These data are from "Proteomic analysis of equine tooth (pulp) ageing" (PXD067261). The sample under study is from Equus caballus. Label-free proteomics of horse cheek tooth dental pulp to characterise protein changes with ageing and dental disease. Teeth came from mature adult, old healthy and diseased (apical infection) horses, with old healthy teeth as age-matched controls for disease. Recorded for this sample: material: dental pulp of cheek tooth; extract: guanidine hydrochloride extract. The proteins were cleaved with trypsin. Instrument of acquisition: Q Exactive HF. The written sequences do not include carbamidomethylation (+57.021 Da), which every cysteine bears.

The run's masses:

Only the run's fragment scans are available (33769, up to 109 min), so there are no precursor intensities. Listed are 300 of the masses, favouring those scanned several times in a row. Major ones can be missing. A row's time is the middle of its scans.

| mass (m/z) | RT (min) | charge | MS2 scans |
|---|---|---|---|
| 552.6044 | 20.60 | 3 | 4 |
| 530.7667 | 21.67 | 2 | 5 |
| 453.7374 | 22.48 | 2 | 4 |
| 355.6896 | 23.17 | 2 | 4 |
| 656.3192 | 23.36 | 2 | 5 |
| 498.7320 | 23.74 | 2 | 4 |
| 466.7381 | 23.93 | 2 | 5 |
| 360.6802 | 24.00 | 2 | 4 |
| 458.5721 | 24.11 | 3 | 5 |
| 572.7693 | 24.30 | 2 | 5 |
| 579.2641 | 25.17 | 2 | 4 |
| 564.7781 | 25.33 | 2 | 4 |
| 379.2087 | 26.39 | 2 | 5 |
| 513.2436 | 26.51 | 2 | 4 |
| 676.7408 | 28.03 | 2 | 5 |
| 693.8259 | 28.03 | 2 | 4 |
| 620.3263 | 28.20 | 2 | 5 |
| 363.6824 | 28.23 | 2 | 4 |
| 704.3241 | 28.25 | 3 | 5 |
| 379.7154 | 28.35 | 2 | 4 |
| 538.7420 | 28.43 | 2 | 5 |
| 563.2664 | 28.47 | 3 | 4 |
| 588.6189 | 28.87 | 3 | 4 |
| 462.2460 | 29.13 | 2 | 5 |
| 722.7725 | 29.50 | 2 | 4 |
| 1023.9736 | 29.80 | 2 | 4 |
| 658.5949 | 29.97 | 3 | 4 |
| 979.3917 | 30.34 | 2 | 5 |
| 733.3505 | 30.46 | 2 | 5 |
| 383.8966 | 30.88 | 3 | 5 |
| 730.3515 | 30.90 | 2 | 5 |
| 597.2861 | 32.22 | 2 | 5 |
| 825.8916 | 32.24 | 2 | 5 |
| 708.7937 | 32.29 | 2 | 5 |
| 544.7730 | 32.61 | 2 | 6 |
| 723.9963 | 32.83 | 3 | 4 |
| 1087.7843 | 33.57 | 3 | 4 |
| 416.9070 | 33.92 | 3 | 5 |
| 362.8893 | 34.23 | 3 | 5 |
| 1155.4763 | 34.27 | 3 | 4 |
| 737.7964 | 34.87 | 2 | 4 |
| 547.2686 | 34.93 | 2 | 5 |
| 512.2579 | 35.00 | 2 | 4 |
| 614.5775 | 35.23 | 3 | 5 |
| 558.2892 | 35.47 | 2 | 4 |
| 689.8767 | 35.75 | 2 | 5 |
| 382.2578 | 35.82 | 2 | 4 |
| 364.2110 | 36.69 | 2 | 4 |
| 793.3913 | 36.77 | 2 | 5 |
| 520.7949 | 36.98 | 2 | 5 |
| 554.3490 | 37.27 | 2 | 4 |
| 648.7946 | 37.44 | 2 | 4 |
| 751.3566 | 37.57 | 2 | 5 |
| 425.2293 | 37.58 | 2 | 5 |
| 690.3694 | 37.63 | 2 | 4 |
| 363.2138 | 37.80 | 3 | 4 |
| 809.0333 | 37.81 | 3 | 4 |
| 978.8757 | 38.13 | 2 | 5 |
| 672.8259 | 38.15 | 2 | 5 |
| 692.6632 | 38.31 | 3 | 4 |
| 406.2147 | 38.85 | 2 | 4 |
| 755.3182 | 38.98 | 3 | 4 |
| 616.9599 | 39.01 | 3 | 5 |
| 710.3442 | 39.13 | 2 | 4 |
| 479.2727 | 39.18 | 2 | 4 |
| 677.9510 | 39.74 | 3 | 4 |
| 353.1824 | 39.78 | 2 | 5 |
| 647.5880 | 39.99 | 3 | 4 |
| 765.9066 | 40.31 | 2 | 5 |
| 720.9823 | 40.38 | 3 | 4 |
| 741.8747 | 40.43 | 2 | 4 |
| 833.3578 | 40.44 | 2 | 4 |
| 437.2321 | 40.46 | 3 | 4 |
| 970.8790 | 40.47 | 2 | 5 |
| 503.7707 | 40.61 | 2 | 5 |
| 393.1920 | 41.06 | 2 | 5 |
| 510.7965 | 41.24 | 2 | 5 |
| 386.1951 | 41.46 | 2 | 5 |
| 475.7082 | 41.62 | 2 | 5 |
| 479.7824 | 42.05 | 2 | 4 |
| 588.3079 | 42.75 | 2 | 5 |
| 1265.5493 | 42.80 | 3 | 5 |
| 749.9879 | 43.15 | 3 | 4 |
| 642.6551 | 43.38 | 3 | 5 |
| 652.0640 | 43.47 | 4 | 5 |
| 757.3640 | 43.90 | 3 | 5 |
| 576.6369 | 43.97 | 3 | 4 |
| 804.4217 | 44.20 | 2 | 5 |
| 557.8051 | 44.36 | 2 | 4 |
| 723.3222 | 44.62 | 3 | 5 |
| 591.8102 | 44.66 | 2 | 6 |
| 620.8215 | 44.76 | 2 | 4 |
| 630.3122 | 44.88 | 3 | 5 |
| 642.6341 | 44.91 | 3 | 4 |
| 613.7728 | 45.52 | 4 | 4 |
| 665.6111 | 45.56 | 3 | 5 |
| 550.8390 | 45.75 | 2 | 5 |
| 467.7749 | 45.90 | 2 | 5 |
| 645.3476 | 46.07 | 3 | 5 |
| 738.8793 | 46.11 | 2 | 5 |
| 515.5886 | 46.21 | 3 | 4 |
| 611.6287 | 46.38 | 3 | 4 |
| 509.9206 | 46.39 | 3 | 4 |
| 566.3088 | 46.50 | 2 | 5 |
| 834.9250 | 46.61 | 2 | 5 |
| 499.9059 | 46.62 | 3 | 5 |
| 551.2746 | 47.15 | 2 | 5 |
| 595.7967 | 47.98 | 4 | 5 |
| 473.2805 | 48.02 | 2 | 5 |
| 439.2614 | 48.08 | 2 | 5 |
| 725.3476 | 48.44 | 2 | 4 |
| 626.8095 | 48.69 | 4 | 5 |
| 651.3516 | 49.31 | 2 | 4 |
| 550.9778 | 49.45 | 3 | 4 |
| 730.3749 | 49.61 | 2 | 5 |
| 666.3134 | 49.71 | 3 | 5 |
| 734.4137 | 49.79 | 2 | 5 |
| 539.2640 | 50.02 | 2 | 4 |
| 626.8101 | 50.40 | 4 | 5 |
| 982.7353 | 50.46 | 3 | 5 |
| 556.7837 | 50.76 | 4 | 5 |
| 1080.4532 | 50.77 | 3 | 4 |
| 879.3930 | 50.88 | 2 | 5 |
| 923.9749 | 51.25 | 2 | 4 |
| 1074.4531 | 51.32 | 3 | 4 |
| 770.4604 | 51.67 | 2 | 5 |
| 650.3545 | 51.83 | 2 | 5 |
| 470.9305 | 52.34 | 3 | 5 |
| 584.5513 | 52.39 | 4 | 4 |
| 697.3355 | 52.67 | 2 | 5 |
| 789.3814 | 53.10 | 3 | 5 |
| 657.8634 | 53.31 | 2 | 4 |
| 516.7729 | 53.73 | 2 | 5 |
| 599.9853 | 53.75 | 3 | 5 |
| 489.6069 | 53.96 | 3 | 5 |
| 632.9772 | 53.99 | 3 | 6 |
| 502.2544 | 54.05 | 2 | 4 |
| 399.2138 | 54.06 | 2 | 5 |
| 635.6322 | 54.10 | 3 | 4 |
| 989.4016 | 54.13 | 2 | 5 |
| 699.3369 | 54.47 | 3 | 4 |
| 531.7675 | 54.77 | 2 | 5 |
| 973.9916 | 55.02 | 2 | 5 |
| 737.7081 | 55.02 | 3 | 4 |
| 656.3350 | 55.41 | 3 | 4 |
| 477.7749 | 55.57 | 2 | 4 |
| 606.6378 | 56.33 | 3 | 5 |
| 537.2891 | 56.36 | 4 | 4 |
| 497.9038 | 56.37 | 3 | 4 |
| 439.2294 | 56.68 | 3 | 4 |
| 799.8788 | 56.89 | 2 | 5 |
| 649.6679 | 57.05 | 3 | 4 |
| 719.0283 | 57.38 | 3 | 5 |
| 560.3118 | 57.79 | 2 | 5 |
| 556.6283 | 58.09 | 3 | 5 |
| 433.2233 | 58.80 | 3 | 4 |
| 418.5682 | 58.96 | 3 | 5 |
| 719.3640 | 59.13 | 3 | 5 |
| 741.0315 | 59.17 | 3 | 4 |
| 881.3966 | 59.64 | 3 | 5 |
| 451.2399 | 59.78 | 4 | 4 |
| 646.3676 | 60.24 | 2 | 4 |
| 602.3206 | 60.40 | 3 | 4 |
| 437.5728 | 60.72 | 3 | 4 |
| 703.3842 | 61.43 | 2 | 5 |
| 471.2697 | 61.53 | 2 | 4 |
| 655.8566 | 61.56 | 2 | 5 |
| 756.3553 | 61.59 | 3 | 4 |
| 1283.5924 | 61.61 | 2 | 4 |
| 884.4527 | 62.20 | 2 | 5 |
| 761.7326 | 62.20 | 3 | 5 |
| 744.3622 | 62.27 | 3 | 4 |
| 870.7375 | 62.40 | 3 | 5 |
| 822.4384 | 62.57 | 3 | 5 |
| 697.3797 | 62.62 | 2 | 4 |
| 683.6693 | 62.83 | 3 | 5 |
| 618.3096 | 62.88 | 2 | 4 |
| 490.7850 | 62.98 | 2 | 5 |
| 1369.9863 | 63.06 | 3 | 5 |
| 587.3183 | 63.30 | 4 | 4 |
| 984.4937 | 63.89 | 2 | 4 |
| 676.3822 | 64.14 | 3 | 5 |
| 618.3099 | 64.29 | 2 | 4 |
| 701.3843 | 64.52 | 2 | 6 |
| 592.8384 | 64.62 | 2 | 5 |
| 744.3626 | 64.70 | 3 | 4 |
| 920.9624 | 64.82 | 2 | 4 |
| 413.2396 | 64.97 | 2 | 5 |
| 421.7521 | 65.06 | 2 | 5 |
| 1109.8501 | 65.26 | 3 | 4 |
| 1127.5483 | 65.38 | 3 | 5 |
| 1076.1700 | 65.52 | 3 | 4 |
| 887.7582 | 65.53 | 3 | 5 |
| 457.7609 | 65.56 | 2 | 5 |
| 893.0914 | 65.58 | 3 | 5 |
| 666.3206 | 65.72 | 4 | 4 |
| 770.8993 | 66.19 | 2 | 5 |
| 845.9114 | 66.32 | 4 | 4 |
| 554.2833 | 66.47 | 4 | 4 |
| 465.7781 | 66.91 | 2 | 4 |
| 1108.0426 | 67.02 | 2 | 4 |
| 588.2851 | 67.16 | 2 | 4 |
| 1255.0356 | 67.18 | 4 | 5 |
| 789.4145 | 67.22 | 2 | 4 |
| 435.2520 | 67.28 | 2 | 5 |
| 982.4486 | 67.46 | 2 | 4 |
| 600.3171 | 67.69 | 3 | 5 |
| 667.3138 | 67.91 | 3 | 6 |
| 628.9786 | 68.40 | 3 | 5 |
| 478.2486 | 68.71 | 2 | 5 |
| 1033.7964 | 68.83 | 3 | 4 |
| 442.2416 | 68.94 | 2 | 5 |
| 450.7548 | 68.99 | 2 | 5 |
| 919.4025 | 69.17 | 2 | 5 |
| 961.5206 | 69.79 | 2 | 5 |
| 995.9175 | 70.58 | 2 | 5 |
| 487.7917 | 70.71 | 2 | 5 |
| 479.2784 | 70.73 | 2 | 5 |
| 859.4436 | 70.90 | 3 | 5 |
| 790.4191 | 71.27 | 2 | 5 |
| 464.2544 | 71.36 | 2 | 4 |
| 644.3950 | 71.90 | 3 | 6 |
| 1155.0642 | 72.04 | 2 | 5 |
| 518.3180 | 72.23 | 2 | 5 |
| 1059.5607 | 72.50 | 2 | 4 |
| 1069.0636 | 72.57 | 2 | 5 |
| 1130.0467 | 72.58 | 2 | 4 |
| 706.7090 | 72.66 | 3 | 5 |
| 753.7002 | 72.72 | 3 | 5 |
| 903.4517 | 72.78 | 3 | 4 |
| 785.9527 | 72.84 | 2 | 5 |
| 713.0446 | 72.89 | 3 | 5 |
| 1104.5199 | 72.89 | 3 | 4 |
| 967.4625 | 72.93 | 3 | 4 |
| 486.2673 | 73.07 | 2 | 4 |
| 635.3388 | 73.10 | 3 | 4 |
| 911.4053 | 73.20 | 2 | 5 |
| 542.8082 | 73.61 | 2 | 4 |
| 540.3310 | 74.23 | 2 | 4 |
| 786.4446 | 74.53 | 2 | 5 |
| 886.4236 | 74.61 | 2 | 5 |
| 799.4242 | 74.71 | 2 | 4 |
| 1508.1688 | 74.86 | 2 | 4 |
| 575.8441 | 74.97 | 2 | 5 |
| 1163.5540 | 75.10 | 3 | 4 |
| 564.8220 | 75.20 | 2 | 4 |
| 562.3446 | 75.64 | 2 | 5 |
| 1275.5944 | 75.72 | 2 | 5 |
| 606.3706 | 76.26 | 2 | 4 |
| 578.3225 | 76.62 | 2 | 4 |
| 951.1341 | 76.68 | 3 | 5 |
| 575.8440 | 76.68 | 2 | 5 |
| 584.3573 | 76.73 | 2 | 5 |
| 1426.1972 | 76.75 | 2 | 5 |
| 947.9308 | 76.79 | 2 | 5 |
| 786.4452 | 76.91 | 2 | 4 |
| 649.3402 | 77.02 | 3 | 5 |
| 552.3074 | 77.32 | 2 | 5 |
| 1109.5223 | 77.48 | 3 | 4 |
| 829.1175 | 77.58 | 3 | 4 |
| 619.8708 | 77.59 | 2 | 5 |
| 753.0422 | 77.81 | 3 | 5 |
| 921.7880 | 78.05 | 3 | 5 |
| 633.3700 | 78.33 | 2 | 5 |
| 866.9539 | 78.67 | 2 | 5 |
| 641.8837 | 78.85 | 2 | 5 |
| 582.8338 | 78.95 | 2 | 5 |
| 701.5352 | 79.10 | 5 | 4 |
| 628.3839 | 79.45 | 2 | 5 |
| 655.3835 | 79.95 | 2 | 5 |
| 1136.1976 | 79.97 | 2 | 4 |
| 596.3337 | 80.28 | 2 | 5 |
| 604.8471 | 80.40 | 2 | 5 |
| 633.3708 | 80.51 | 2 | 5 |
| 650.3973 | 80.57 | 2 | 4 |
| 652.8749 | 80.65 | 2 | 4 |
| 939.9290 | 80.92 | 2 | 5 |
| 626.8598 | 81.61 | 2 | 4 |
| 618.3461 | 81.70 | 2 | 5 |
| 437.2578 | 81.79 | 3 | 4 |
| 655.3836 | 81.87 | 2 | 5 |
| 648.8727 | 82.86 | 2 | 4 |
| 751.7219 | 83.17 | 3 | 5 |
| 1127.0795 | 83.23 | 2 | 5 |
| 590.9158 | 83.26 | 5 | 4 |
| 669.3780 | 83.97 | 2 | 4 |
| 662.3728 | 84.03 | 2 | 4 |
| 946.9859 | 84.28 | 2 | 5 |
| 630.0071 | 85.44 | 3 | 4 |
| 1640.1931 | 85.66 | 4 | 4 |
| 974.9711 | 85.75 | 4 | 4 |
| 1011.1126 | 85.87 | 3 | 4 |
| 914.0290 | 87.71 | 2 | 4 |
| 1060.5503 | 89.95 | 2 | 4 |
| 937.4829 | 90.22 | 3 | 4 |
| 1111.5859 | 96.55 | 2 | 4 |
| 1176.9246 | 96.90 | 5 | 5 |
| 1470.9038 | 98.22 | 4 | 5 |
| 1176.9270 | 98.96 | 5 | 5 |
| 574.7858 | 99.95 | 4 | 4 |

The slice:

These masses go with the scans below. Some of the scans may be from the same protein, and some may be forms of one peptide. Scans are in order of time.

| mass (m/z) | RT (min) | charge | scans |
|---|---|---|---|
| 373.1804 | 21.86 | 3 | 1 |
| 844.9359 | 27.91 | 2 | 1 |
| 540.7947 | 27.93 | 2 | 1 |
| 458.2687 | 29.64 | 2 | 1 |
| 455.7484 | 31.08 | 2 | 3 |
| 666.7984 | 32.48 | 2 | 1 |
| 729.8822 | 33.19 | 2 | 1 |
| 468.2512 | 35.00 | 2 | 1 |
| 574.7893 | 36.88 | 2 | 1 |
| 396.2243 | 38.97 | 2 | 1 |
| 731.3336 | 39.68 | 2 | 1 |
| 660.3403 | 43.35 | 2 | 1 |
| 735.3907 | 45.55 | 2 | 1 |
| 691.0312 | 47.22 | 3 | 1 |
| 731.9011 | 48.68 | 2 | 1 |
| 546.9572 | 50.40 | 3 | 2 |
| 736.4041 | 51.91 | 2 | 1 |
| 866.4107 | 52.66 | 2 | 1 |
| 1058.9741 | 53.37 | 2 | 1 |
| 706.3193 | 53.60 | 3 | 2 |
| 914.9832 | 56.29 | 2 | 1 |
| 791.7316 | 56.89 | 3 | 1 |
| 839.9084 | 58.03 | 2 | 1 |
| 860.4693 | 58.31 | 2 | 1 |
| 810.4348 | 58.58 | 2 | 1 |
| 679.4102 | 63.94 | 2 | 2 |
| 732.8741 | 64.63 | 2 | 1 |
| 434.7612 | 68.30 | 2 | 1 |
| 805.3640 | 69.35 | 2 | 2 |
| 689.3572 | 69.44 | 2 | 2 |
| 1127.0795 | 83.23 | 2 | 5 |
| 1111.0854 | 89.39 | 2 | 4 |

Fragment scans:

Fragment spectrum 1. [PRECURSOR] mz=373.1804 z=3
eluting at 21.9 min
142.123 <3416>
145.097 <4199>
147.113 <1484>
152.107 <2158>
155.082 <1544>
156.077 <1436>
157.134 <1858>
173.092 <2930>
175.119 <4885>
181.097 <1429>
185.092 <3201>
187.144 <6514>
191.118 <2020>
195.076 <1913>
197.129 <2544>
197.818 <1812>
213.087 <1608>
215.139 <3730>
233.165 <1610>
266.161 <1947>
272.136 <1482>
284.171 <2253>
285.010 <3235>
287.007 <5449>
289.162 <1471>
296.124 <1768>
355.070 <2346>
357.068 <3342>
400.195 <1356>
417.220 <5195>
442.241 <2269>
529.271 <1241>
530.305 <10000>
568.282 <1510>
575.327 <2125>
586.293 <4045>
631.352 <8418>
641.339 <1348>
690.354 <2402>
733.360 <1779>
Matches:
  DPTAFGSGTHK - 99%
Source protein: Hyaluronan and proteoglycan link protein 1 (HAPLN1, Q28381)
Peak annotations: y6 = 586.293; a2 = 185.092; y4 = 442.241; y2 = 284.171; y2-18 = 266.161; b2-18 = 195.076; y7 = 733.360; b3-18 = 296.124; b2 = 213.087; y6-18 = 568.282; y1 = 147.113; y5 = 529.271

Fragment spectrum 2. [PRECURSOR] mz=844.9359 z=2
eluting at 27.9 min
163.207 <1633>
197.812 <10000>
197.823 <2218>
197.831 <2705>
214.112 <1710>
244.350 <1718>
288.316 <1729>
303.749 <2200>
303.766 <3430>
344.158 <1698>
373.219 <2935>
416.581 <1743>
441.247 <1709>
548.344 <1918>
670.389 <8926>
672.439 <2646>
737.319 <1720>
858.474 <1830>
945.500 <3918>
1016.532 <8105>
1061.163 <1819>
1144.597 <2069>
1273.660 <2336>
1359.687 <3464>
Matches:
  ATRSGAQASSTPLSPTR selected as M+1 - 90%
Source protein: Prelamin-A/C (LMNA, A0A9L0R6R8)
Peak annotations: y6 = 670.389; y10 = 1016.532; y9 = 945.500; y14 = 1359.687; y3 = 373.219; y11 = 1144.597; y8 = 858.474; internal SGAQ = 344.158

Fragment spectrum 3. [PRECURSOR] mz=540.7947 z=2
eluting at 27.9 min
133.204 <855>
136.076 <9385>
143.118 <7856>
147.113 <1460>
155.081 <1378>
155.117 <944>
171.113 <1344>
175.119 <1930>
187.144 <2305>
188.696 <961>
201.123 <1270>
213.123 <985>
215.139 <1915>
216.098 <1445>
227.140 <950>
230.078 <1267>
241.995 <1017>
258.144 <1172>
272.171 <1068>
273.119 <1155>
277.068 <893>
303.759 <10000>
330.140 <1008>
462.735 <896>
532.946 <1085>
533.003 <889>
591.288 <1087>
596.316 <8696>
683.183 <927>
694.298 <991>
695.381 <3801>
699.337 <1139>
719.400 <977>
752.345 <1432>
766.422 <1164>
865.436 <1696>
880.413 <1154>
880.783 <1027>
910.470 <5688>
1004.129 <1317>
Matches:
  GISGAVGPP(+15.99)GPR - 70%
  another sequence or form - 30%
Source protein: Collagen alpha-1(XII) chain (COL12A1, A0A3Q2HPX3), if the peptide is right
Peak annotations: y6 = 596.316; a2 = 143.118; y10 = 910.470; y7 = 695.381; y1 = 175.119; internal SGA = 216.098; b2 = 171.113; b3 = 258.144; y8 = 766.422; y2 = 272.171

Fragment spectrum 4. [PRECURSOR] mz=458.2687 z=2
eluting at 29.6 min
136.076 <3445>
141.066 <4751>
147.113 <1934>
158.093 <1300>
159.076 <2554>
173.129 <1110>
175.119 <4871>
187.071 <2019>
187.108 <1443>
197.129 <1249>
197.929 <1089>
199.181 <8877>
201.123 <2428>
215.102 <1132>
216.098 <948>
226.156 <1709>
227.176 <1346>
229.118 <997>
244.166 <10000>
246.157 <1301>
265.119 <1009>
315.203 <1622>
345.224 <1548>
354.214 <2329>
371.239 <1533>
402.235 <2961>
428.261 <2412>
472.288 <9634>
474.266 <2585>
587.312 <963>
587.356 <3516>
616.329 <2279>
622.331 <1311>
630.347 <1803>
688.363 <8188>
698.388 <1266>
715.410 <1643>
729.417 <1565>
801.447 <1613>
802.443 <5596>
Matches:
  ISQLEVAR - 99%
Source protein: Moesin (MSN, A0A3Q2HM18)
Peak annotations: y7 = 802.443; y1 = 175.119; y5 = 587.356; y4 = 474.266; b2 = 201.123; y6 = 715.410; y3 = 345.224; y2 = 246.157; y1-17 = 158.093; y6-17 = 698.388; a2 = 173.129
Probably mixed in: ADIDVSAPK (2+, m/z 458.24): y1 = 147.113; b2 = 187.071; y2 = 244.166; y3 = 315.203; y4 = 402.235; y6 = 616.329; y7 = 729.417

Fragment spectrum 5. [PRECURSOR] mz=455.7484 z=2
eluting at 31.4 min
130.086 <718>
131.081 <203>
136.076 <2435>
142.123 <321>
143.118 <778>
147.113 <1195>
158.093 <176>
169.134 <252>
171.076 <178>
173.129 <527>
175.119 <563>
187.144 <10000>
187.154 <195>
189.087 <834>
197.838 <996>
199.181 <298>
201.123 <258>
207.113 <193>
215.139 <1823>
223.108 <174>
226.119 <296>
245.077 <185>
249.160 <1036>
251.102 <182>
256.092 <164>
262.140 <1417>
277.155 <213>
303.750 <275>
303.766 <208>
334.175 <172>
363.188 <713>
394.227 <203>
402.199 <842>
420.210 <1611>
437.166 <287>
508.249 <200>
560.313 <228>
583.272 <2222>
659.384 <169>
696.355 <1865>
Matches:
  TLIYGTN(+0.98)K - 99%
Source protein: a variant or close relative of Immmunoglobulin lambda light chain variable region (IGL, A0A0A1E966)
Peak annotations: a2 = 187.144; immonium Y = 136.076; y5 = 583.272; y6 = 696.355; b2 = 215.139; y4 = 420.210; y2 = 262.140; y1 = 147.113; internal IY-28 = 249.160; y4-18 = 402.199; y1-17 = 130.086; y3 = 363.188; internal YGTN(+0.98) = 437.166; internal IY = 277.155; internal IYG = 334.175

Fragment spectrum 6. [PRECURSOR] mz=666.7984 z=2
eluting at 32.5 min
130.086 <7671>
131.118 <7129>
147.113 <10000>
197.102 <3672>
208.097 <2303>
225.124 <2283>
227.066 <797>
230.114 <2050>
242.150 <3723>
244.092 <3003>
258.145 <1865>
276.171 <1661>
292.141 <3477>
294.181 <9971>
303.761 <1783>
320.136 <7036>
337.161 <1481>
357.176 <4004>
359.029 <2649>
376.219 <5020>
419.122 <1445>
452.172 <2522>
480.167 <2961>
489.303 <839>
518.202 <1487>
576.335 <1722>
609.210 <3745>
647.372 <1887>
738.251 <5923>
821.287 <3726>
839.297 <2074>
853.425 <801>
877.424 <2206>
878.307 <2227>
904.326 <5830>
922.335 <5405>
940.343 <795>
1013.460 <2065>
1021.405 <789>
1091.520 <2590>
Matches:
  (-17.03)-QAHCEETTVFK - 99%
Source protein: Ketimine reductase mu-crystallin (CRYM, A0A9L0S1H6)
Peak annotations: y1 = 147.113; y2 = 294.181; y1-17 = 130.086; b3 = 320.136; b6 = 738.251; b8-18 = 922.335; y3-17 = 376.219; b5 = 609.210; b7-18 = 821.287; a3 = 292.141; b4 = 480.167; a4 = 452.172; b7 = 839.297; y8 = 1013.460; y2-18 = 276.171; internal CEE = 419.122; y7 = 853.425; b8 = 940.343; b9-18 = 1021.405
Probably mixed in: LQDVDDASITQK (2+, m/z 666.83): b2 = 242.150; b3 = 357.176; y4 = 489.303; y5 = 576.335; y6 = 647.372; y8 = 877.424; y10 = 1091.520

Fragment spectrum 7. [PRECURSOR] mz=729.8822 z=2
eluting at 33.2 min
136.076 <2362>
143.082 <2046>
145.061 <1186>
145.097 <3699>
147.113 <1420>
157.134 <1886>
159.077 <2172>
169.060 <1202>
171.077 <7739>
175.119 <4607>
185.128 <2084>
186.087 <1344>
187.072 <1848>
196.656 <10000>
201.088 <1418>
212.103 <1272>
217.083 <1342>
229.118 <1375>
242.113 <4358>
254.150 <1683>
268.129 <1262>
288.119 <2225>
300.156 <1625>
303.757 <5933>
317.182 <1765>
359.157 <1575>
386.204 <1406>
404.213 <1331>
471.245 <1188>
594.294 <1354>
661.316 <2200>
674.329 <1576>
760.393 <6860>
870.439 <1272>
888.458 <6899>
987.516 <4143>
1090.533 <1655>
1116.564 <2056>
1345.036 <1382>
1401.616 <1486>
Matches:
  LASAEVQGSELQAR - 99%
Source protein: Basal cell adhesion molecule (BCAM, A0A9L0SUV9)
Peak annotations: y8 = 888.458; y7 = 760.393; y1 = 175.119; y9 = 987.516; internal SAE = 288.119; b2 = 185.128; y10 = 1116.564; a2 = 157.134; b3-18 = 254.150; internal AEV = 300.156; internal ASAE = 359.157; y8-18 = 870.439

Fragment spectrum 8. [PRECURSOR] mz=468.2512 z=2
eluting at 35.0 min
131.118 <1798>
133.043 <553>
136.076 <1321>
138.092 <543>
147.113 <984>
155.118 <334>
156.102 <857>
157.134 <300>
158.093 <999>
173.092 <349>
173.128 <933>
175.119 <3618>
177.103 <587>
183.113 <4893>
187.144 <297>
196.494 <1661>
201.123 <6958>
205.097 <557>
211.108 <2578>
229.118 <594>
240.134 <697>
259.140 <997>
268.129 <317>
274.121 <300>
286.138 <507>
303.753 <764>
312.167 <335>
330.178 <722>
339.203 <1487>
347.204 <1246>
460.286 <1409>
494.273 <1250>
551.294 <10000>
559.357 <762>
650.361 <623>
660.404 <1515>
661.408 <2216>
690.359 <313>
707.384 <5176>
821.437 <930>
Matches:
  EVGVGFATR - 99%
Source protein: Fatty acid binding protein 4 (FABP4, A0A3Q2L425)
Peak annotations: y5 = 551.294; a2 = 201.123; y7 = 707.384; y1 = 175.119; b2-18 = 211.108; y4 = 494.273; y3 = 347.204; y1-17 = 158.093; y2-17 = 259.140; y3-17 = 330.178; y6 = 650.361; b2 = 229.118; internal GF-28 = 177.103; internal GF = 205.097; b3 = 286.138; internal AT = 173.092; b3-18 = 268.129; y7-17 = 690.359

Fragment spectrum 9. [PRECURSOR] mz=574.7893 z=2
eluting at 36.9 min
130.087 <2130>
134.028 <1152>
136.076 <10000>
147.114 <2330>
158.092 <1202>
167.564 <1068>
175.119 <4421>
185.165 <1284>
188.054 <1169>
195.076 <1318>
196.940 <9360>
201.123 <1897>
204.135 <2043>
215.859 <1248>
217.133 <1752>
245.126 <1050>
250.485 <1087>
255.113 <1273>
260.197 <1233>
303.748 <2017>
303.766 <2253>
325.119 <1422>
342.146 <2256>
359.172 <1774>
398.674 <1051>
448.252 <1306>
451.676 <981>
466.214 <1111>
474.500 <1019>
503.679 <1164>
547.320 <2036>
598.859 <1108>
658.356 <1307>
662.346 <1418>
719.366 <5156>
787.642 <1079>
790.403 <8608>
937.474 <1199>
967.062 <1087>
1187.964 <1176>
Matches:
  NPFAGDVVSSR - 99%
Source protein: Neural cell adhesion molecule L1-like protein (CHL1, A0A3Q2I4G5)
Peak annotations: y8 = 790.403; y7 = 719.366; y1 = 175.119; b3-17 = 342.146; y5 = 547.320; b3 = 359.172; y6 = 662.346; b2-17 = 195.076; y4 = 448.252; y1-17 = 158.092; y9 = 937.474; y2-17 = 245.126

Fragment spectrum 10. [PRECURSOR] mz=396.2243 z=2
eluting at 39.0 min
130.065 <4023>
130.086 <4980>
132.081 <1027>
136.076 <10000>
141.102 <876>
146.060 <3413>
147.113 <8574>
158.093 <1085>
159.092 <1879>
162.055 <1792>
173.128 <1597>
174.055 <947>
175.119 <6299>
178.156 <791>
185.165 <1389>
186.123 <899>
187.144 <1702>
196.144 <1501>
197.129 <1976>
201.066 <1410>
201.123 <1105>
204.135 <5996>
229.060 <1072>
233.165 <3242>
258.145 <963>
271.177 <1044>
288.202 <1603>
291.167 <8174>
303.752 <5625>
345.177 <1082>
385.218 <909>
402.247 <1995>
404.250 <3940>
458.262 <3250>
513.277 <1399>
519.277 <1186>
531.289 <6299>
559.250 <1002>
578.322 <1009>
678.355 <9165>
Matches:
  ISGSRSGK - 99%
Source protein: a variant or close relative of Immmunoglobulin lambda light chain variable region (IGL, A0A0A1E966)
Peak annotations: y7 = 678.355; y1 = 147.113; y3 = 291.167; y2 = 204.135; y1-17 = 130.086; a2 = 173.128; b2 = 201.123; b4 = 345.177; b3 = 258.145; y2-18 = 186.123

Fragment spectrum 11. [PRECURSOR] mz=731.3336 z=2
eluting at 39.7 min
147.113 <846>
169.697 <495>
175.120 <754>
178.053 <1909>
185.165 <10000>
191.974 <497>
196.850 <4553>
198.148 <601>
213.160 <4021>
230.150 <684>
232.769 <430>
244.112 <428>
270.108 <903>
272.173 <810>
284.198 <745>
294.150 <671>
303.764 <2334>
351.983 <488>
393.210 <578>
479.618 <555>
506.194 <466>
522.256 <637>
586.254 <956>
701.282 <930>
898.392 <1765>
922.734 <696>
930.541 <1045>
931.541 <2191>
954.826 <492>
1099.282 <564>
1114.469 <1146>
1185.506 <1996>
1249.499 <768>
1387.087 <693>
Matches:
  LVASENFDEYM(+15.99)K - 99%
Source protein: Fatty acid binding protein 4 (FABP4, A0A3Q2L425)
Peak annotations: a2 = 185.165; b2 = 213.160; y10-64 = 1185.506; y7-64 = 898.392; y9-64 = 1114.469; y4 = 586.254; y5 = 701.282; y1 = 147.113; y10 = 1249.499; b3 = 284.198; y2-64 = 230.150; y2 = 294.150; y4-64 = 522.256

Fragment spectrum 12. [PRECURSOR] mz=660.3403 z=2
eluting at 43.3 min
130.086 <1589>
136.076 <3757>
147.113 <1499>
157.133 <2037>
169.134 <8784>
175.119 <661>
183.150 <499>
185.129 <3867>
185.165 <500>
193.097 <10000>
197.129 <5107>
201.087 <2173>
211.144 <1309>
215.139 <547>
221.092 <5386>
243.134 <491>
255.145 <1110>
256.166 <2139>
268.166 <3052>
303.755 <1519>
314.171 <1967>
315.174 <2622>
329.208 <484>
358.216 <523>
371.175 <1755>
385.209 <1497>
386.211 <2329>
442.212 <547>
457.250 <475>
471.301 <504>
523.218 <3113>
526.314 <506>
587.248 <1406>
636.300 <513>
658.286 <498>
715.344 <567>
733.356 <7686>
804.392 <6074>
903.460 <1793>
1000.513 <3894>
Matches:
  GYVPVAPICTDK - 99%
Source protein: Abhydrolase domain containing 14B (ABHD14B, A0A9L0TRM9)
Peak annotations: a2 = 193.097; internal VP-28 = 169.134; y6 = 733.356; y7 = 804.392; b2 = 221.092; internal VP = 197.129; y9 = 1000.513; immonium Y = 136.076; y4 = 523.218; internal PVA = 268.166; y8 = 903.460; internal PIC = 371.175; y1-17 = 130.086; y1 = 147.113; internal PICTD = 587.248; internal PI = 211.144; y6-18 = 715.344; internal APIC = 442.212; y5 = 636.300; internal PI-28 = 183.150

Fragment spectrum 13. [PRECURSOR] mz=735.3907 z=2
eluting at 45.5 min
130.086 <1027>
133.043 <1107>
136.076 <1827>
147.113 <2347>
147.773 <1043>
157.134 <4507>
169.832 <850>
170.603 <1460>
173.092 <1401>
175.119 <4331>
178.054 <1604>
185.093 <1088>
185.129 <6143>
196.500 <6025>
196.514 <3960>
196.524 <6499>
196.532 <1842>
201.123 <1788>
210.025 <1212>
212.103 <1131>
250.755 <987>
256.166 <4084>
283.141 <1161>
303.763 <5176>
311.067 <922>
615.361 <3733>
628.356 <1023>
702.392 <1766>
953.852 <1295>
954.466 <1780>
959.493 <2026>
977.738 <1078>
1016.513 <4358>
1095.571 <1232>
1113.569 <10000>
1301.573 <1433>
Matches:
  ALATPGGAESPPVFR - 99%
Source protein: KN motif and ankyrin repeat domain-containing protein 2 (KANK2, A0A3Q2L1H9)
Peak annotations: y11 = 1113.569; b2 = 185.129; a2 = 157.134; y10 = 1016.513; y1 = 175.119; b3 = 256.166; y5 = 615.361; y9 = 959.493; y6 = 702.392; internal AT = 173.092; internal PGGA = 283.141; internal PGG = 212.103; internal SP = 185.093

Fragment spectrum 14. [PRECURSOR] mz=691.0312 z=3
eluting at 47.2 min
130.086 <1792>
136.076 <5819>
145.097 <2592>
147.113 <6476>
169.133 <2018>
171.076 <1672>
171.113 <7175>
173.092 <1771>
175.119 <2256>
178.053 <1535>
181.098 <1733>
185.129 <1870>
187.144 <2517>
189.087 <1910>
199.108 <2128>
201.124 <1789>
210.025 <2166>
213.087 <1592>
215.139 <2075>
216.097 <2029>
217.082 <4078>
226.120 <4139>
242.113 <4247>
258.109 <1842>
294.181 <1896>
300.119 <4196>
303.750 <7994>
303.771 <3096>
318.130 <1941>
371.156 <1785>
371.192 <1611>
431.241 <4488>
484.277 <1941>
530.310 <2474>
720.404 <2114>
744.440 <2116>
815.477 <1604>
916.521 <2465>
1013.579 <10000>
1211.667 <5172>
Matches:
  ATSETLAADPTPTATIVHFK - 99%
Source protein: Tensin 1 (TNS1, A0A3Q2H7S4)
Peak annotations: y9 = 1013.579; internal PT-28 = 171.113; y1 = 147.113; y11 = 1211.667; y3 = 431.241; b3-18 = 242.113; internal TSE-18 = 300.119; internal SE = 217.082; a2 = 145.097; internal TL-28 = 187.144; y4 = 530.310; y8 = 916.521; internal PT = 199.108; y6 = 744.440; internal TL = 215.139; internal TSE = 318.130; internal PTATI = 484.277; internal TS = 189.087; y2 = 294.181; internal LA = 185.129; internal AAD = 258.109; y1-17 = 130.086; b4-18 = 371.156; b2 = 173.092; internal PT-18 = 181.098; internal TS-18 = 171.076; internal LAAD = 371.192; y7 = 815.477; internal DP = 213.087

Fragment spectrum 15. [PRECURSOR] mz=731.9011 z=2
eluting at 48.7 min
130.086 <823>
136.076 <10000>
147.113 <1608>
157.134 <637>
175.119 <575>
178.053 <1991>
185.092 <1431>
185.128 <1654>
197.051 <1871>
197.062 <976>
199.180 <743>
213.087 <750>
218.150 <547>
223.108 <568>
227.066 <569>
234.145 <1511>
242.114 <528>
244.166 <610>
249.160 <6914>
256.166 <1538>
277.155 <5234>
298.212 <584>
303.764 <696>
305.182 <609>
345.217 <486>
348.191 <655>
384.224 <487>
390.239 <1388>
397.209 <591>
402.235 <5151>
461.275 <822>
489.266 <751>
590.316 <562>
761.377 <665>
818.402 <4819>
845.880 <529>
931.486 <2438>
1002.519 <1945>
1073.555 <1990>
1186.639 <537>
Matches:
  YLLAALGGNTSPSAK - 99%
Source protein: Large ribosomal subunit protein P2 (RPLP2, Q6X9Z5)
Peak annotations: immonium Y = 136.076; a2 = 249.160; b2 = 277.155; y4 = 402.235; y9 = 818.402; y10 = 931.486; y12 = 1073.555; y11 = 1002.519; internal LA = 185.128; y1 = 147.113; internal LAA = 256.166; internal SP = 185.092; b3 = 390.239; y1-17 = 130.086; b4 = 461.275; y5 = 489.266; y8 = 761.377; internal LA-28 = 157.134; y3 = 305.182; internal LLA = 298.212; y6 = 590.316; y2 = 218.150; y13 = 1186.639; y4-18 = 384.224

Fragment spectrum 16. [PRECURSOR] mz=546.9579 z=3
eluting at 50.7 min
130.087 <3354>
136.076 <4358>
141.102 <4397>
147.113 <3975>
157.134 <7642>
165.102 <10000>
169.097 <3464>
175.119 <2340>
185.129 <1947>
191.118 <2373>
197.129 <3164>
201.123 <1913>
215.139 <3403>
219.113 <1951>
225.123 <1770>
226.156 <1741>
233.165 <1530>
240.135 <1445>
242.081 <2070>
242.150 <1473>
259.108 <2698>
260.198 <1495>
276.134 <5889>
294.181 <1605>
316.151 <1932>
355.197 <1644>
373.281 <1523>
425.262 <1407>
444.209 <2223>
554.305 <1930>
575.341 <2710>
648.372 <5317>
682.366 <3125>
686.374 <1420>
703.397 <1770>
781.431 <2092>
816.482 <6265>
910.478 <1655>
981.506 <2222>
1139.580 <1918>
Matches:
  APAFLSAAEVQEHLR - 99%
Source protein: Ketimine reductase mu-crystallin (CRYM, A0A9L0S1H6)
Peak annotations: a2 = 141.102; b2 = 169.097; y5 = 682.366; y1 = 175.119; y8 = 981.506; y6 = 781.431; y4 = 554.305; y10 = 1139.580; y7 = 910.478; b3 = 240.135; y3 = 425.262

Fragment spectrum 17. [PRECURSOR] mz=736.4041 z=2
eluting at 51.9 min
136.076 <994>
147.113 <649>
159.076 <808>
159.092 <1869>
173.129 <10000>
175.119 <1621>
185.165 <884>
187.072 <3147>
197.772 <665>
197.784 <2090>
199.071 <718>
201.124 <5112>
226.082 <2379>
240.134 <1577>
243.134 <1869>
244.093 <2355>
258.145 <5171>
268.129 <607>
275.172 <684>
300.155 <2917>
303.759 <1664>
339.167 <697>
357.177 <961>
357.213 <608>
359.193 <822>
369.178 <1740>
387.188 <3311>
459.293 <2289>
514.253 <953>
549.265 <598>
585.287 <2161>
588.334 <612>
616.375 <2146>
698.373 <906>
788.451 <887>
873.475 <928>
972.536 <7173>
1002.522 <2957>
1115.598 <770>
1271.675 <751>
Matches:
  SLGELPSTVEALQK - 99%
Source protein: Cytoskeleton associated protein 4 (CKAP4, F6VUR4)
Peak annotations: a2 = 173.129; y9 = 972.536; b3 = 258.145; b2 = 201.124; b4 = 387.188; internal GE = 187.072; internal LGE = 300.155; y4 = 459.293; internal PSTVEA = 585.287; internal EL = 243.134; b4-18 = 369.178; b3-18 = 240.134; internal PSTVE = 514.253; y7 = 788.451; a4 = 359.193; internal GE-28 = 159.076; y12 = 1271.675; y2 = 275.172; y1 = 147.113; y5 = 588.334

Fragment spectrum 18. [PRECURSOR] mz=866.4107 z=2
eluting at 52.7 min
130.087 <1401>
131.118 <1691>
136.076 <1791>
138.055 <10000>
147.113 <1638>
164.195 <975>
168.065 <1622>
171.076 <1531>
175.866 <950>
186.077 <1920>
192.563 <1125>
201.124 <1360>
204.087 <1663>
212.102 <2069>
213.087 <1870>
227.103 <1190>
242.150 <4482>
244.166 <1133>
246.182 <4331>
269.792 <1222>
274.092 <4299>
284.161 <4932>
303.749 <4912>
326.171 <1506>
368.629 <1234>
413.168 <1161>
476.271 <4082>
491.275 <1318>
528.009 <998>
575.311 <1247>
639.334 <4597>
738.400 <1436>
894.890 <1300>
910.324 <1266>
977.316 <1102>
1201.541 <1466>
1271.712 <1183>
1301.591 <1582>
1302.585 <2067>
Matches:
  STLQTMESDVYTEVK selected as M+1 - 85%
  another sequence or form - 15%
Source protein: Cytoskeleton associated protein 4 (CKAP4, F6VUR4)
Peak annotations: b3-18 = 284.161; y5 = 639.334; y2 = 246.182; y4 = 476.271; y11 iso1 = 1302.585; immonium Y = 136.076; y1 = 147.113; y11 = 1301.591; b2-18 = 171.076; y6 = 738.400; y1-17 = 130.087

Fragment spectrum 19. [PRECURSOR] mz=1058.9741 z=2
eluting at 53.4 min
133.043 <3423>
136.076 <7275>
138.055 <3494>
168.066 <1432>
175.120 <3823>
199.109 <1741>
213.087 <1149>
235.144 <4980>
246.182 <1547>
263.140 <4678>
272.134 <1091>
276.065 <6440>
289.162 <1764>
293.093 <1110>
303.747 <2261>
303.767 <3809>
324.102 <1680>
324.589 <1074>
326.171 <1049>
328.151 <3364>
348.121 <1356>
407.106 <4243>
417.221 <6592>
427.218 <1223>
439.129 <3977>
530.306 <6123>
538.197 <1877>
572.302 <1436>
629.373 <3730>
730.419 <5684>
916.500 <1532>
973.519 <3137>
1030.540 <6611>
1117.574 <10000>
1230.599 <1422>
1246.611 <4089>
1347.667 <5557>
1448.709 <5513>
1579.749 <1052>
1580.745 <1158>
Matches:
  VYCDMTTESGGWTVIQNR - 99%
Source protein: Fibrinogen beta chain (FGB, F6PH38)
Peak annotations: y10 = 1117.574; immonium Y = 136.076; y9 = 1030.540; y3 = 417.221; internal CD = 276.065; y4 = 530.306; y6 = 730.419; y12 = 1347.667; y13 = 1448.709; a2 = 235.144; b2 = 263.140; internal CDM = 407.106; y11 = 1246.611; internal YCD = 439.129; y1 = 175.120; y5 = 629.373; immonium C(cam) = 133.043; y8 = 973.519; b4 = 538.197; y2 = 289.162; internal YC = 324.102; y7 = 916.500; internal DMT = 348.121; y14 iso1 = 1580.745; y2-17 = 272.134; y14 = 1579.749

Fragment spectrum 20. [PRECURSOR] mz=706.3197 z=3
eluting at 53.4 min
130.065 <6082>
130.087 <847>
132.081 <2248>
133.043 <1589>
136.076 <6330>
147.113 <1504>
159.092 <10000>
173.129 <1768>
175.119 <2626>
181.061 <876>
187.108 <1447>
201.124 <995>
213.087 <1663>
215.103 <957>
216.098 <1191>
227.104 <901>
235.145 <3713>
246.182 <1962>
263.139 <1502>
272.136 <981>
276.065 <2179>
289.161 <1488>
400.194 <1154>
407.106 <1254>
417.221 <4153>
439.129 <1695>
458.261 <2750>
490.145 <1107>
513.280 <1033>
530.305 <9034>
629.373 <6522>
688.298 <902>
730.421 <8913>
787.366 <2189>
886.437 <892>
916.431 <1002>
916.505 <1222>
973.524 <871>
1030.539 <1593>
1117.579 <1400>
The same neutral mass as scan 19, at another charge and at about the same time. Recurring here: that scan's y3, y4, y5, y6, y7, y8, y9 and y10.
Matches:
  VYCDMTTESGGWTVIQNR - 99%
Source protein: Fibrinogen beta chain (FGB, F6PH38)
Peak annotations: immonium W = 159.092; y4 = 530.305; y6 = 730.421; y5 = 629.373; immonium Y = 136.076; y3 = 417.221; a2 = 235.145; y1 = 175.119; internal CD = 276.065; internal TV-28 = 173.129; internal YCD = 439.129; y9 = 1030.539; immonium C(cam) = 133.043; b2 = 263.139; y2 = 289.161; y10 = 1117.579; internal CDM = 407.106; y7 = 916.505; y3-17 = 400.194; y4-17 = 513.280; internal TV = 201.124; y2-17 = 272.136; y8 = 973.524
Probably mixed in: TPEVTCVVVDVSQENPDVK (3+, m/z 705.68): y1 = 147.113; y2 = 246.182; y4 = 458.261; b6 = 688.298; b7 = 787.366; b8 = 886.437; y8 = 916.431

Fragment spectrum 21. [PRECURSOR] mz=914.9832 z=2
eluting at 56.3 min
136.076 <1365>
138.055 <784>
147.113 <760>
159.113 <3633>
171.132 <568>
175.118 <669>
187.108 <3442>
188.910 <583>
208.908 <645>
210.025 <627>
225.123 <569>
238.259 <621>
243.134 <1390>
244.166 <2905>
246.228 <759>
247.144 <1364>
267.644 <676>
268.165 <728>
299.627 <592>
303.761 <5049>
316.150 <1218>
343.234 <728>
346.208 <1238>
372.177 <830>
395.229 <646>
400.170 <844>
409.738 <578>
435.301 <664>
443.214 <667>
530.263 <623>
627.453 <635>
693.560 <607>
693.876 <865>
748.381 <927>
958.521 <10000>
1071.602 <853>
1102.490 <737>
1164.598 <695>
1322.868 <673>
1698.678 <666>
Matches:
  SVELEEALPLTTAEGAAK - 90%
Source protein: H1.10 linker histone (H1-10, A0A9L0RBP9)
Peak annotations: y10 = 958.521; a2 = 159.113; b2 = 187.108; internal EL = 243.134; y4 = 346.208; b3 = 316.150; y8 = 748.381; y11 = 1071.602; internal ELE = 372.177; y1 = 147.113; internal LEEA = 443.214; internal EL-18 = 225.123

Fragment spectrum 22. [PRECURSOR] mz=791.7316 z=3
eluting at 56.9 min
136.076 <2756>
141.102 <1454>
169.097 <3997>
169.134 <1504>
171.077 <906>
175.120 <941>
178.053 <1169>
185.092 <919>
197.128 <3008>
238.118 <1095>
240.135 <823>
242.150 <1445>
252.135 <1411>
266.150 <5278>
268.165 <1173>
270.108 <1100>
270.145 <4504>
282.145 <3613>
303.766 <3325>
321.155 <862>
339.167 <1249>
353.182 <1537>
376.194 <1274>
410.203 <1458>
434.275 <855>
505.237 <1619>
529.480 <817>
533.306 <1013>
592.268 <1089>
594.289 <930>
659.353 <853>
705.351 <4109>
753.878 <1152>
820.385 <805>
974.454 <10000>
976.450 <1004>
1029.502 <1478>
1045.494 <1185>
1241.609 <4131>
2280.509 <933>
Matches:
  (+42.01)-AAPATSAPSAPPAPVAPGDLSEGGSR - 99%
Source protein: Thymidine phosphorylase (TYMP, A0A9L0T2D6)
Peak annotations: y10 = 974.454; internal APP = 266.150; internal PAT = 270.145; y13 = 1241.609; y7 = 705.351; internal AP = 169.097; b3 = 282.145; internal PV = 197.128; y5 = 505.237; b4 = 353.182; internal PV-28 = 169.134; internal AP-28 = 141.102; internal PAT-18 = 252.135; y4 = 376.194; y11 = 1045.494; internal APV = 268.165; y16(2+) = 753.878; internal PGD = 270.108; y6 = 592.268; internal PPAPVA = 533.306; y1 = 175.120; b7-18 = 594.289; b2 = 185.092; internal APA = 240.135; y8 = 820.385

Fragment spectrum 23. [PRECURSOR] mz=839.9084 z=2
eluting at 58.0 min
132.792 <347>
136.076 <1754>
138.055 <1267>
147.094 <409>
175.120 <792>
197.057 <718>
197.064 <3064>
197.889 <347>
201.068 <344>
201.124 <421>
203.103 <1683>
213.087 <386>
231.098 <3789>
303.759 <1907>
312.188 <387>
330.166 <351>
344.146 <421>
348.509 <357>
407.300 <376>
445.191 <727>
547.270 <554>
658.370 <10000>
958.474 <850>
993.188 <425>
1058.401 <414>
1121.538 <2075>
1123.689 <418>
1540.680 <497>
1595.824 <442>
Matches:
  TEVDLYNADPLICR - 99%
Source protein: Monoglyceride lipase (MGLL, A0A9L0TN00)
Peak annotations: y5 = 658.370; b2 = 231.098; y9 = 1121.538; immonium Y = 136.076; a2 = 203.103; y8 = 958.474; y1 = 175.120; b4 = 445.191; internal EVD = 344.146; b2-18 = 213.087; b3 = 330.166

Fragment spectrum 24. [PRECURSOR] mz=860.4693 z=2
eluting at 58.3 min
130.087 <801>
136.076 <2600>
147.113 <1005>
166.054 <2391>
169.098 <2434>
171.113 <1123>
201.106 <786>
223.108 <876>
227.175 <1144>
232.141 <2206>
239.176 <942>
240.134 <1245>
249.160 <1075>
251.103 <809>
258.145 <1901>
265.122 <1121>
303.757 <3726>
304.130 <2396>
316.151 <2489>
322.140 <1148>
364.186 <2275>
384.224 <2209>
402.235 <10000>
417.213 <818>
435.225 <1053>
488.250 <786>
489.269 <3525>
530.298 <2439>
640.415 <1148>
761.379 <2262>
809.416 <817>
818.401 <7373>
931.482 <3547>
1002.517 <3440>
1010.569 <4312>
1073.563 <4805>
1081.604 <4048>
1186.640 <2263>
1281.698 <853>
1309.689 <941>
Against scan 15, the neutral mass is about 257.14 Da heavier. Recurring here: scan 15's y4, y5, y8, y9, y10, y11, y12 and y13.
Matches:
  VASYLLAALGGNTSPSAK - 99%
Source protein: Large ribosomal subunit protein P2 (RPLP2, Q6X9Z5)
Peak annotations: y4 = 402.235; y9 = 818.401; y12 = 1073.563; y10 = 931.482; y5 = 489.269; y11 = 1002.517; immonium Y = 136.076; internal ASY-18 = 304.130; internal SYL = 364.186; y13 = 1186.640; y8 = 761.379; y4-18 = 384.224; b3 = 258.145; b3-18 = 240.134; internal ASY = 322.140; internal LL = 227.175; b2 = 171.113; internal ASYL = 435.225; y1 = 147.113; internal SY-28 = 223.108; internal SY = 251.103; y1-17 = 130.087

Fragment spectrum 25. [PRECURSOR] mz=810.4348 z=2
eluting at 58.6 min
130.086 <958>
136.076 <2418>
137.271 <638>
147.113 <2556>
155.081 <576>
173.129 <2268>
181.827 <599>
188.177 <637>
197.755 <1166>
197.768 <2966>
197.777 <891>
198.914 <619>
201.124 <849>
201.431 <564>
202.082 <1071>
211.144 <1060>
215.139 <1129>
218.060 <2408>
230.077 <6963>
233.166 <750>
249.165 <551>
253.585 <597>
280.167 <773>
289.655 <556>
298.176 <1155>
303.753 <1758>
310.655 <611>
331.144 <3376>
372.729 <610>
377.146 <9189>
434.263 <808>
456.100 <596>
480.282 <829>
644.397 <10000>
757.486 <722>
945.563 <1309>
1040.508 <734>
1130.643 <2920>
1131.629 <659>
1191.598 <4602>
Matches:
  NDFIGQSTIPLSSLK - 99%
Source protein: Phosphoinositide phospholipase C (PLCD1, A0A3Q2HRP7)
Peak annotations: y6 = 644.397; b3 = 377.146; b2 = 230.077; y11 = 1130.643; y1 = 147.113; internal LS-28 = 173.129; y9 = 945.563; internal PLS = 298.176; internal TI = 215.139; a2 = 202.082; internal IP = 211.144; y1-17 = 130.086; internal LS = 201.124; y4 = 434.263; internal PLS-18 = 280.167; y7 = 757.486

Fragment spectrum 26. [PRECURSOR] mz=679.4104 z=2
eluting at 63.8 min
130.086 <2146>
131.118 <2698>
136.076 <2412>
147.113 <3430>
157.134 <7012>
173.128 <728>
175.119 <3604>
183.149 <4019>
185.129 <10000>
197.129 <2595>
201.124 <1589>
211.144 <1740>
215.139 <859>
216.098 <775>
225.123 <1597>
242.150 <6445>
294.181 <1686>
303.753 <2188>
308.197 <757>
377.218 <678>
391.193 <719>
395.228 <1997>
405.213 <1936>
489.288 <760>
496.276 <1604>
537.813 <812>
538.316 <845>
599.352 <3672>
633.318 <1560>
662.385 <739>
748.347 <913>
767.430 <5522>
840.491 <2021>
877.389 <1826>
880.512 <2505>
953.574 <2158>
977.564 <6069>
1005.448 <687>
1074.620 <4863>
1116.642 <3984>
Matches:
  ALVPPISLATTFK - 99%
Source protein: Cystathionine gamma-lyase (CTH, A0A9L0R180)
Peak annotations: b2 = 185.129; a2 = 157.134; y9 = 977.564; y7 = 767.430; y10 = 1074.620; internal PI-28 = 183.149; y1 = 147.113; internal VP = 197.129; y8 = 880.512; y1-17 = 130.086; y3 = 395.228; internal PI = 211.144; y2 = 294.181; y4 = 496.276; internal IS = 201.124; y10(2+) iso1 = 538.316; y10(2+) = 537.813; y9(2+) = 489.288; internal PPI = 308.197; y6-18 = 662.385; internal IS-28 = 173.128; y3-18 = 377.218
Probably mixed in: LQYLQLPVLDR (2+, m/z 679.40): y1 = 175.119; b2 = 242.150; b3 = 405.213; y5 = 599.352; y7 = 840.491; y8 = 953.574; y9 = 1116.642

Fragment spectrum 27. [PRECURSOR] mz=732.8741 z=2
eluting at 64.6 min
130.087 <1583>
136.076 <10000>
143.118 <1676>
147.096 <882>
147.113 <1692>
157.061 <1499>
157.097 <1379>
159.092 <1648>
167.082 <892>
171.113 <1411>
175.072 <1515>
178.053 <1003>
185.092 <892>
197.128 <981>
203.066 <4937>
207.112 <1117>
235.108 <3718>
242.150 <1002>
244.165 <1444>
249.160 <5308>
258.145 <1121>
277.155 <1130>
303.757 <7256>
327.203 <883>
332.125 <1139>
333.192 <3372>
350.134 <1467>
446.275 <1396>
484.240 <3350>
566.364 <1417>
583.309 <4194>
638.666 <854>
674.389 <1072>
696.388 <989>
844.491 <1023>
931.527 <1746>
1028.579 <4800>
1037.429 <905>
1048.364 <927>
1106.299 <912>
Matches:
  SDFSPSGLEVIWK - 99%
Source protein: Immmunoglobulin lambda light chain variable region (IGL, A0A0A1E966)
Peak annotations: b2 = 203.066; y9 = 1028.579; internal PSGLEV = 583.309; y2 = 333.192; internal PSGLE = 484.240; y8 = 931.527; y1 = 147.113; immonium W = 159.092; y1-17 = 130.087; a2 = 175.072; b3 = 350.134; y3 = 446.275; b3-18 = 332.125; internal SGL = 258.145; y5 = 674.389; y7 = 844.491

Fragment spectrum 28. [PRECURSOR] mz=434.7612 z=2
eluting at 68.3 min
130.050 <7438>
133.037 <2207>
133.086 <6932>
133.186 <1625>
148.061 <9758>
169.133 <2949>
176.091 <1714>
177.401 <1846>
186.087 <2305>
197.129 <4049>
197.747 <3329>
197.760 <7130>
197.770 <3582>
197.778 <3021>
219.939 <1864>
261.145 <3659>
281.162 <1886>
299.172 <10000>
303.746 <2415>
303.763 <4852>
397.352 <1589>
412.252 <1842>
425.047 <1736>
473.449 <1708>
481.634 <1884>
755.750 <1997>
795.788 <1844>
Matches:
  QGLLPVLE - 98%
Source protein: Apolipoprotein A-I (APOA1, A0A3Q2KK07)
Peak annotations: b3 = 299.172; y1 = 148.061; y1-18 = 130.050; y2 = 261.145; b2 = 186.087; b3-18 = 281.162; b4 = 412.252

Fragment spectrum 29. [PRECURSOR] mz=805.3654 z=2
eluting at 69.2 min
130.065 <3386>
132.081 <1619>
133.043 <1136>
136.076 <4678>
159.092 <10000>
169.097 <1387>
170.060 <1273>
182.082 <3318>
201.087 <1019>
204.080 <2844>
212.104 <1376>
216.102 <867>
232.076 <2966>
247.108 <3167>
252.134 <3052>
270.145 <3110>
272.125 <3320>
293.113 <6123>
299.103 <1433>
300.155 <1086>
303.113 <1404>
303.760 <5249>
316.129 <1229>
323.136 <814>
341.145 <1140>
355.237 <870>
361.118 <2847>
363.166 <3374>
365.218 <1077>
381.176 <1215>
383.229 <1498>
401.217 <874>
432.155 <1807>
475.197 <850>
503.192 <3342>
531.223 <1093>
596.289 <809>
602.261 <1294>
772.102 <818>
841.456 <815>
Matches:
  ACAEAVEPATLWEY - 90%
Source protein: Fascin (FSCN1, A0A3Q2HA81)
Peak annotations: immonium W = 159.092; y2-18 = 293.113; immonium Y = 136.076; b5 = 503.192; internal AEA = 272.125; y1 = 182.082; internal PAT = 270.145; internal PAT-18 = 252.134; b2 = 232.076; internal CAE = 361.118; a2 = 204.080; b4 = 432.155; internal PATL = 383.229; b3 = 303.113; internal PA = 169.097; b6 = 602.261; internal WE = 316.129; immonium C(cam) = 133.043; internal EAV = 300.155; internal AE = 201.087; internal TLW = 401.217; a5 = 475.197

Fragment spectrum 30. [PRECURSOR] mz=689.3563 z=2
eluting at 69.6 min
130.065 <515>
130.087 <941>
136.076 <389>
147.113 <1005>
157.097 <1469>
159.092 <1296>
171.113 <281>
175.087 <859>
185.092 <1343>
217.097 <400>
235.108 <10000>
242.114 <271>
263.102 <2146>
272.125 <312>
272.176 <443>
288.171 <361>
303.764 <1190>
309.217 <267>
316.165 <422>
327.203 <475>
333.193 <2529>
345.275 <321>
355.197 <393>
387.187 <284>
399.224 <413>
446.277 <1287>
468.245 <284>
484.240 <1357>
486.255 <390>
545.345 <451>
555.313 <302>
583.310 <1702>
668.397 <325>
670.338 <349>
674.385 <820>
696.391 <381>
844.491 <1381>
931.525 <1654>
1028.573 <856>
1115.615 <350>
Compared with scan 27, the neutral mass is about 87.04 Da lighter. The peaks in common include scan 27's y1, y2, y3, y5, y7, y8 and y9. Moved by the same mass: scan 27's b3 to 263.102 (b2 here).
Matches:
  DFSPSGLEVIWK - 99%
Source protein: Immmunoglobulin lambda light chain variable region (IGL, A0A0A1E966)
Peak annotations: a2 = 235.108; y2 = 333.193; b2 = 263.102; internal PSGLEV = 583.310; y8 = 931.525; internal SP-28 = 157.097; y7 = 844.491; internal PSGLE = 484.240; internal SP = 185.092; immonium W = 159.092; y3 = 446.277; y1 = 147.113; y1-17 = 130.087; y9 = 1028.573; y5 = 674.385; y4 = 545.345; y2-17 = 316.165; internal GLEV = 399.224; internal PSGL = 355.197; y10 = 1115.615; internal SPS = 272.125; internal SGLE = 387.187; internal GL = 171.113; internal PSG = 242.114

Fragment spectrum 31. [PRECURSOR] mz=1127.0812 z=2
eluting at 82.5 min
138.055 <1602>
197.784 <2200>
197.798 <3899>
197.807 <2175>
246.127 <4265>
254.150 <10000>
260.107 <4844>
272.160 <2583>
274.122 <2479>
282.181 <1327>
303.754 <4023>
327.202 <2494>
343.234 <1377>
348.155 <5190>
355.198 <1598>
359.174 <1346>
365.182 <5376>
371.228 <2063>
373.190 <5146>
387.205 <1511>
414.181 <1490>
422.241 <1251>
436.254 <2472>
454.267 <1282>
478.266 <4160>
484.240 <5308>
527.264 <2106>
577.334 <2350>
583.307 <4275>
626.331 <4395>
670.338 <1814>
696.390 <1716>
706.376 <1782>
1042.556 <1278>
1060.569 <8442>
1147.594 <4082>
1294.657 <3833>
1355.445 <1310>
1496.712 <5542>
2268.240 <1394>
Matches:
  ATVVCLISDFSPSGLEVIW(+31.99)K - 90%
Source protein: Immmunoglobulin lambda light chain variable region (IGL, A0A0A1E966)
Peak annotations: b3-18 = 254.150; y9 = 1060.569; y13 = 1496.712; y2 = 365.182; internal PSGLE = 484.240; y2-17 = 348.155; internal VCL = 373.190; internal VC = 260.107; b6-18 = 626.331; internal PSGLEV = 583.307; internal CL-28 = 246.127; y3 = 478.266; y10 = 1147.594; y11 = 1294.657; b3 = 272.160; internal CL = 274.122; y4 = 577.334; b4 = 371.228; y5 = 706.376; internal PSGL = 355.198; internal CLI = 387.205; a4 = 343.234; internal VVC = 359.174; y9-18 = 1042.556

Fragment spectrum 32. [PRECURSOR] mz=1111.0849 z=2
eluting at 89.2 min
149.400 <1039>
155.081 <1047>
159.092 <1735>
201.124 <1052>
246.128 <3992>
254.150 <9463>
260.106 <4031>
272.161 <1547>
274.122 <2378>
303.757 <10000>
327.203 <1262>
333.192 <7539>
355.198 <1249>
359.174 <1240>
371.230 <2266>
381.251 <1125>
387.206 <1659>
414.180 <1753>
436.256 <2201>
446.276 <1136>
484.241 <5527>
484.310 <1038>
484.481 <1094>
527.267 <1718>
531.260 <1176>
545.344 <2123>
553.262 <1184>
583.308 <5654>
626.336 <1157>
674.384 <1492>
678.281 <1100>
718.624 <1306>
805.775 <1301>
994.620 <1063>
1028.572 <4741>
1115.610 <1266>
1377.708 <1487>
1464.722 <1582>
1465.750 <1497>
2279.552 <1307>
Against scan 31, this peptide measures about 31.99 Da lighter. Recurring here: that scan's b3 and b4. Moved by the same mass: that scan's y2 to 333.192, y3 to 446.276, y4 to 545.344, y5 to 674.384, y9 to 1028.572.
Matches:
  ATVVCLISDFSPSGLEVIWK - 99%
Source protein: Immmunoglobulin lambda light chain variable region (IGL, A0A0A1E966)
Peak annotations: b3-18 = 254.150; y2 = 333.192; internal PSGLEV = 583.308; internal PSGLE = 484.241; y9 = 1028.572; internal VC = 260.106; internal CL-28 = 246.128; internal CL = 274.122; b4 = 371.230; y4 = 545.344; immonium W = 159.092; internal CLI = 387.206; y13 = 1464.722; b3 = 272.161; y5 = 674.384; y12 = 1377.708; y10 = 1115.610; internal PSGL = 355.198; internal VVC = 359.174; b5 = 531.260; b6-18 = 626.336; y3 = 446.276; internal TV = 201.124; b2-18 = 155.081

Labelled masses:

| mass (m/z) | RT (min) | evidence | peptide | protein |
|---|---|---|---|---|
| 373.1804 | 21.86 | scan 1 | DPTAFGSGTHK | HAPLN1 |
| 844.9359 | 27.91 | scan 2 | ATRSGAQASSTPLSPTR selected as M+1 | LMNA |
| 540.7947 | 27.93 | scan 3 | GISGAVGPP(+15.99)GPR (uncertain) | COL12A1, if the peptide is right |
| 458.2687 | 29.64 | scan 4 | ISQLEVAR | MSN |
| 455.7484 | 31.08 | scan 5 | TLIYGTN(+0.98)K | a variant or close relative of IGL |
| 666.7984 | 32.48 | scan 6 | (-17.03)-QAHCEETTVFK | CRYM |
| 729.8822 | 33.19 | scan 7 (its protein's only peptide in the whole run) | LASAEVQGSELQAR | BCAM (rests on one peptide) |
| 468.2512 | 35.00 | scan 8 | EVGVGFATR | FABP4 |
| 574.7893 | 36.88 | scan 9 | NPFAGDVVSSR | CHL1 |
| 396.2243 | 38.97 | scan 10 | ISGSRSGK | a variant or close relative of IGL |
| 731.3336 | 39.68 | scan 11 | LVASENFDEYM(+15.99)K | FABP4 |
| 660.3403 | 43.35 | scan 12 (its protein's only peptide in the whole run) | GYVPVAPICTDK | ABHD14B (rests on one peptide) |
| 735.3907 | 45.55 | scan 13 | ALATPGGAESPPVFR | KANK2 |
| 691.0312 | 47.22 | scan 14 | ATSETLAADPTPTATIVHFK | TNS1 |
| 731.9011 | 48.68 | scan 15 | YLLAALGGNTSPSAK | RPLP2 |
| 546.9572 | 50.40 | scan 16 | APAFLSAAEVQEHLR | CRYM |
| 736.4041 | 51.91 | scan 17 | SLGELPSTVEALQK | CKAP4 |
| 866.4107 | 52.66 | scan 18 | STLQTMESDVYTEVK selected as M+1 | CKAP4 |
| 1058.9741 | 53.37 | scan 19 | VYCDMTTESGGWTVIQNR | FGB |
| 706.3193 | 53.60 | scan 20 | VYCDMTTESGGWTVIQNR | FGB |
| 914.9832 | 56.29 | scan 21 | SVELEEALPLTTAEGAAK | H1-10 |
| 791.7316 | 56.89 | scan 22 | (+42.01)-AAPATSAPSAPPAPVAPGDLSEGGSR | TYMP |
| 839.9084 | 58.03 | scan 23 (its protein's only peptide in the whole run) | TEVDLYNADPLICR | MGLL (rests on one peptide) |
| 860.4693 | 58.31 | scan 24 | VASYLLAALGGNTSPSAK | RPLP2 |
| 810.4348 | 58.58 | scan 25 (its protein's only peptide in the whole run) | NDFIGQSTIPLSSLK | PLCD1 (rests on one peptide) |
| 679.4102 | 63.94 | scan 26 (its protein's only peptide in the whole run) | ALVPPISLATTFK | CTH (rests on one peptide) |
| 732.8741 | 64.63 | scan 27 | SDFSPSGLEVIWK | IGL |
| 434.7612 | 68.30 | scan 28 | QGLLPVLE | APOA1 |
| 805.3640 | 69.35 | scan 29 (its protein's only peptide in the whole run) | ACAEAVEPATLWEY | FSCN1 (rests on one peptide) |
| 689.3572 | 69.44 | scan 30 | DFSPSGLEVIWK | IGL |
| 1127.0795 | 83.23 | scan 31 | ATVVCLISDFSPSGLEVIW(+31.99)K | IGL |
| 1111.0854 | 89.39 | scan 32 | ATVVCLISDFSPSGLEVIWK | IGL |

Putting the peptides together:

- Scans 5, 10, 27, 30, 31 and 32: 5 peptides of Immmunoglobulin lambda light chain variable region (IGL, A0A0A1E966) or of its close relatives.
- Scans 6 and 16: 2 peptides of Ketimine reductase mu-crystallin (CRYM, A0A9L0S1H6). These scans cover residues 4-18 and 287-297 of its 320 residues.
- Scans 8 and 11: 2 peptides of Fatty acid binding protein 4 (FABP4, A0A3Q2L425). These scans cover residues 11-31 of its 183 residues.
- Scans 15 and 24: 2 peptides of Large ribosomal subunit protein P2 (RPLP2, Q6X9Z5). These scans cover residues 4-21 of its 115 residues.
- Scans 17 and 18: 2 peptides of Cytoskeleton associated protein 4 (CKAP4, F6VUR4). These scans cover residues 295-309 and 476-489 of its 586 residues.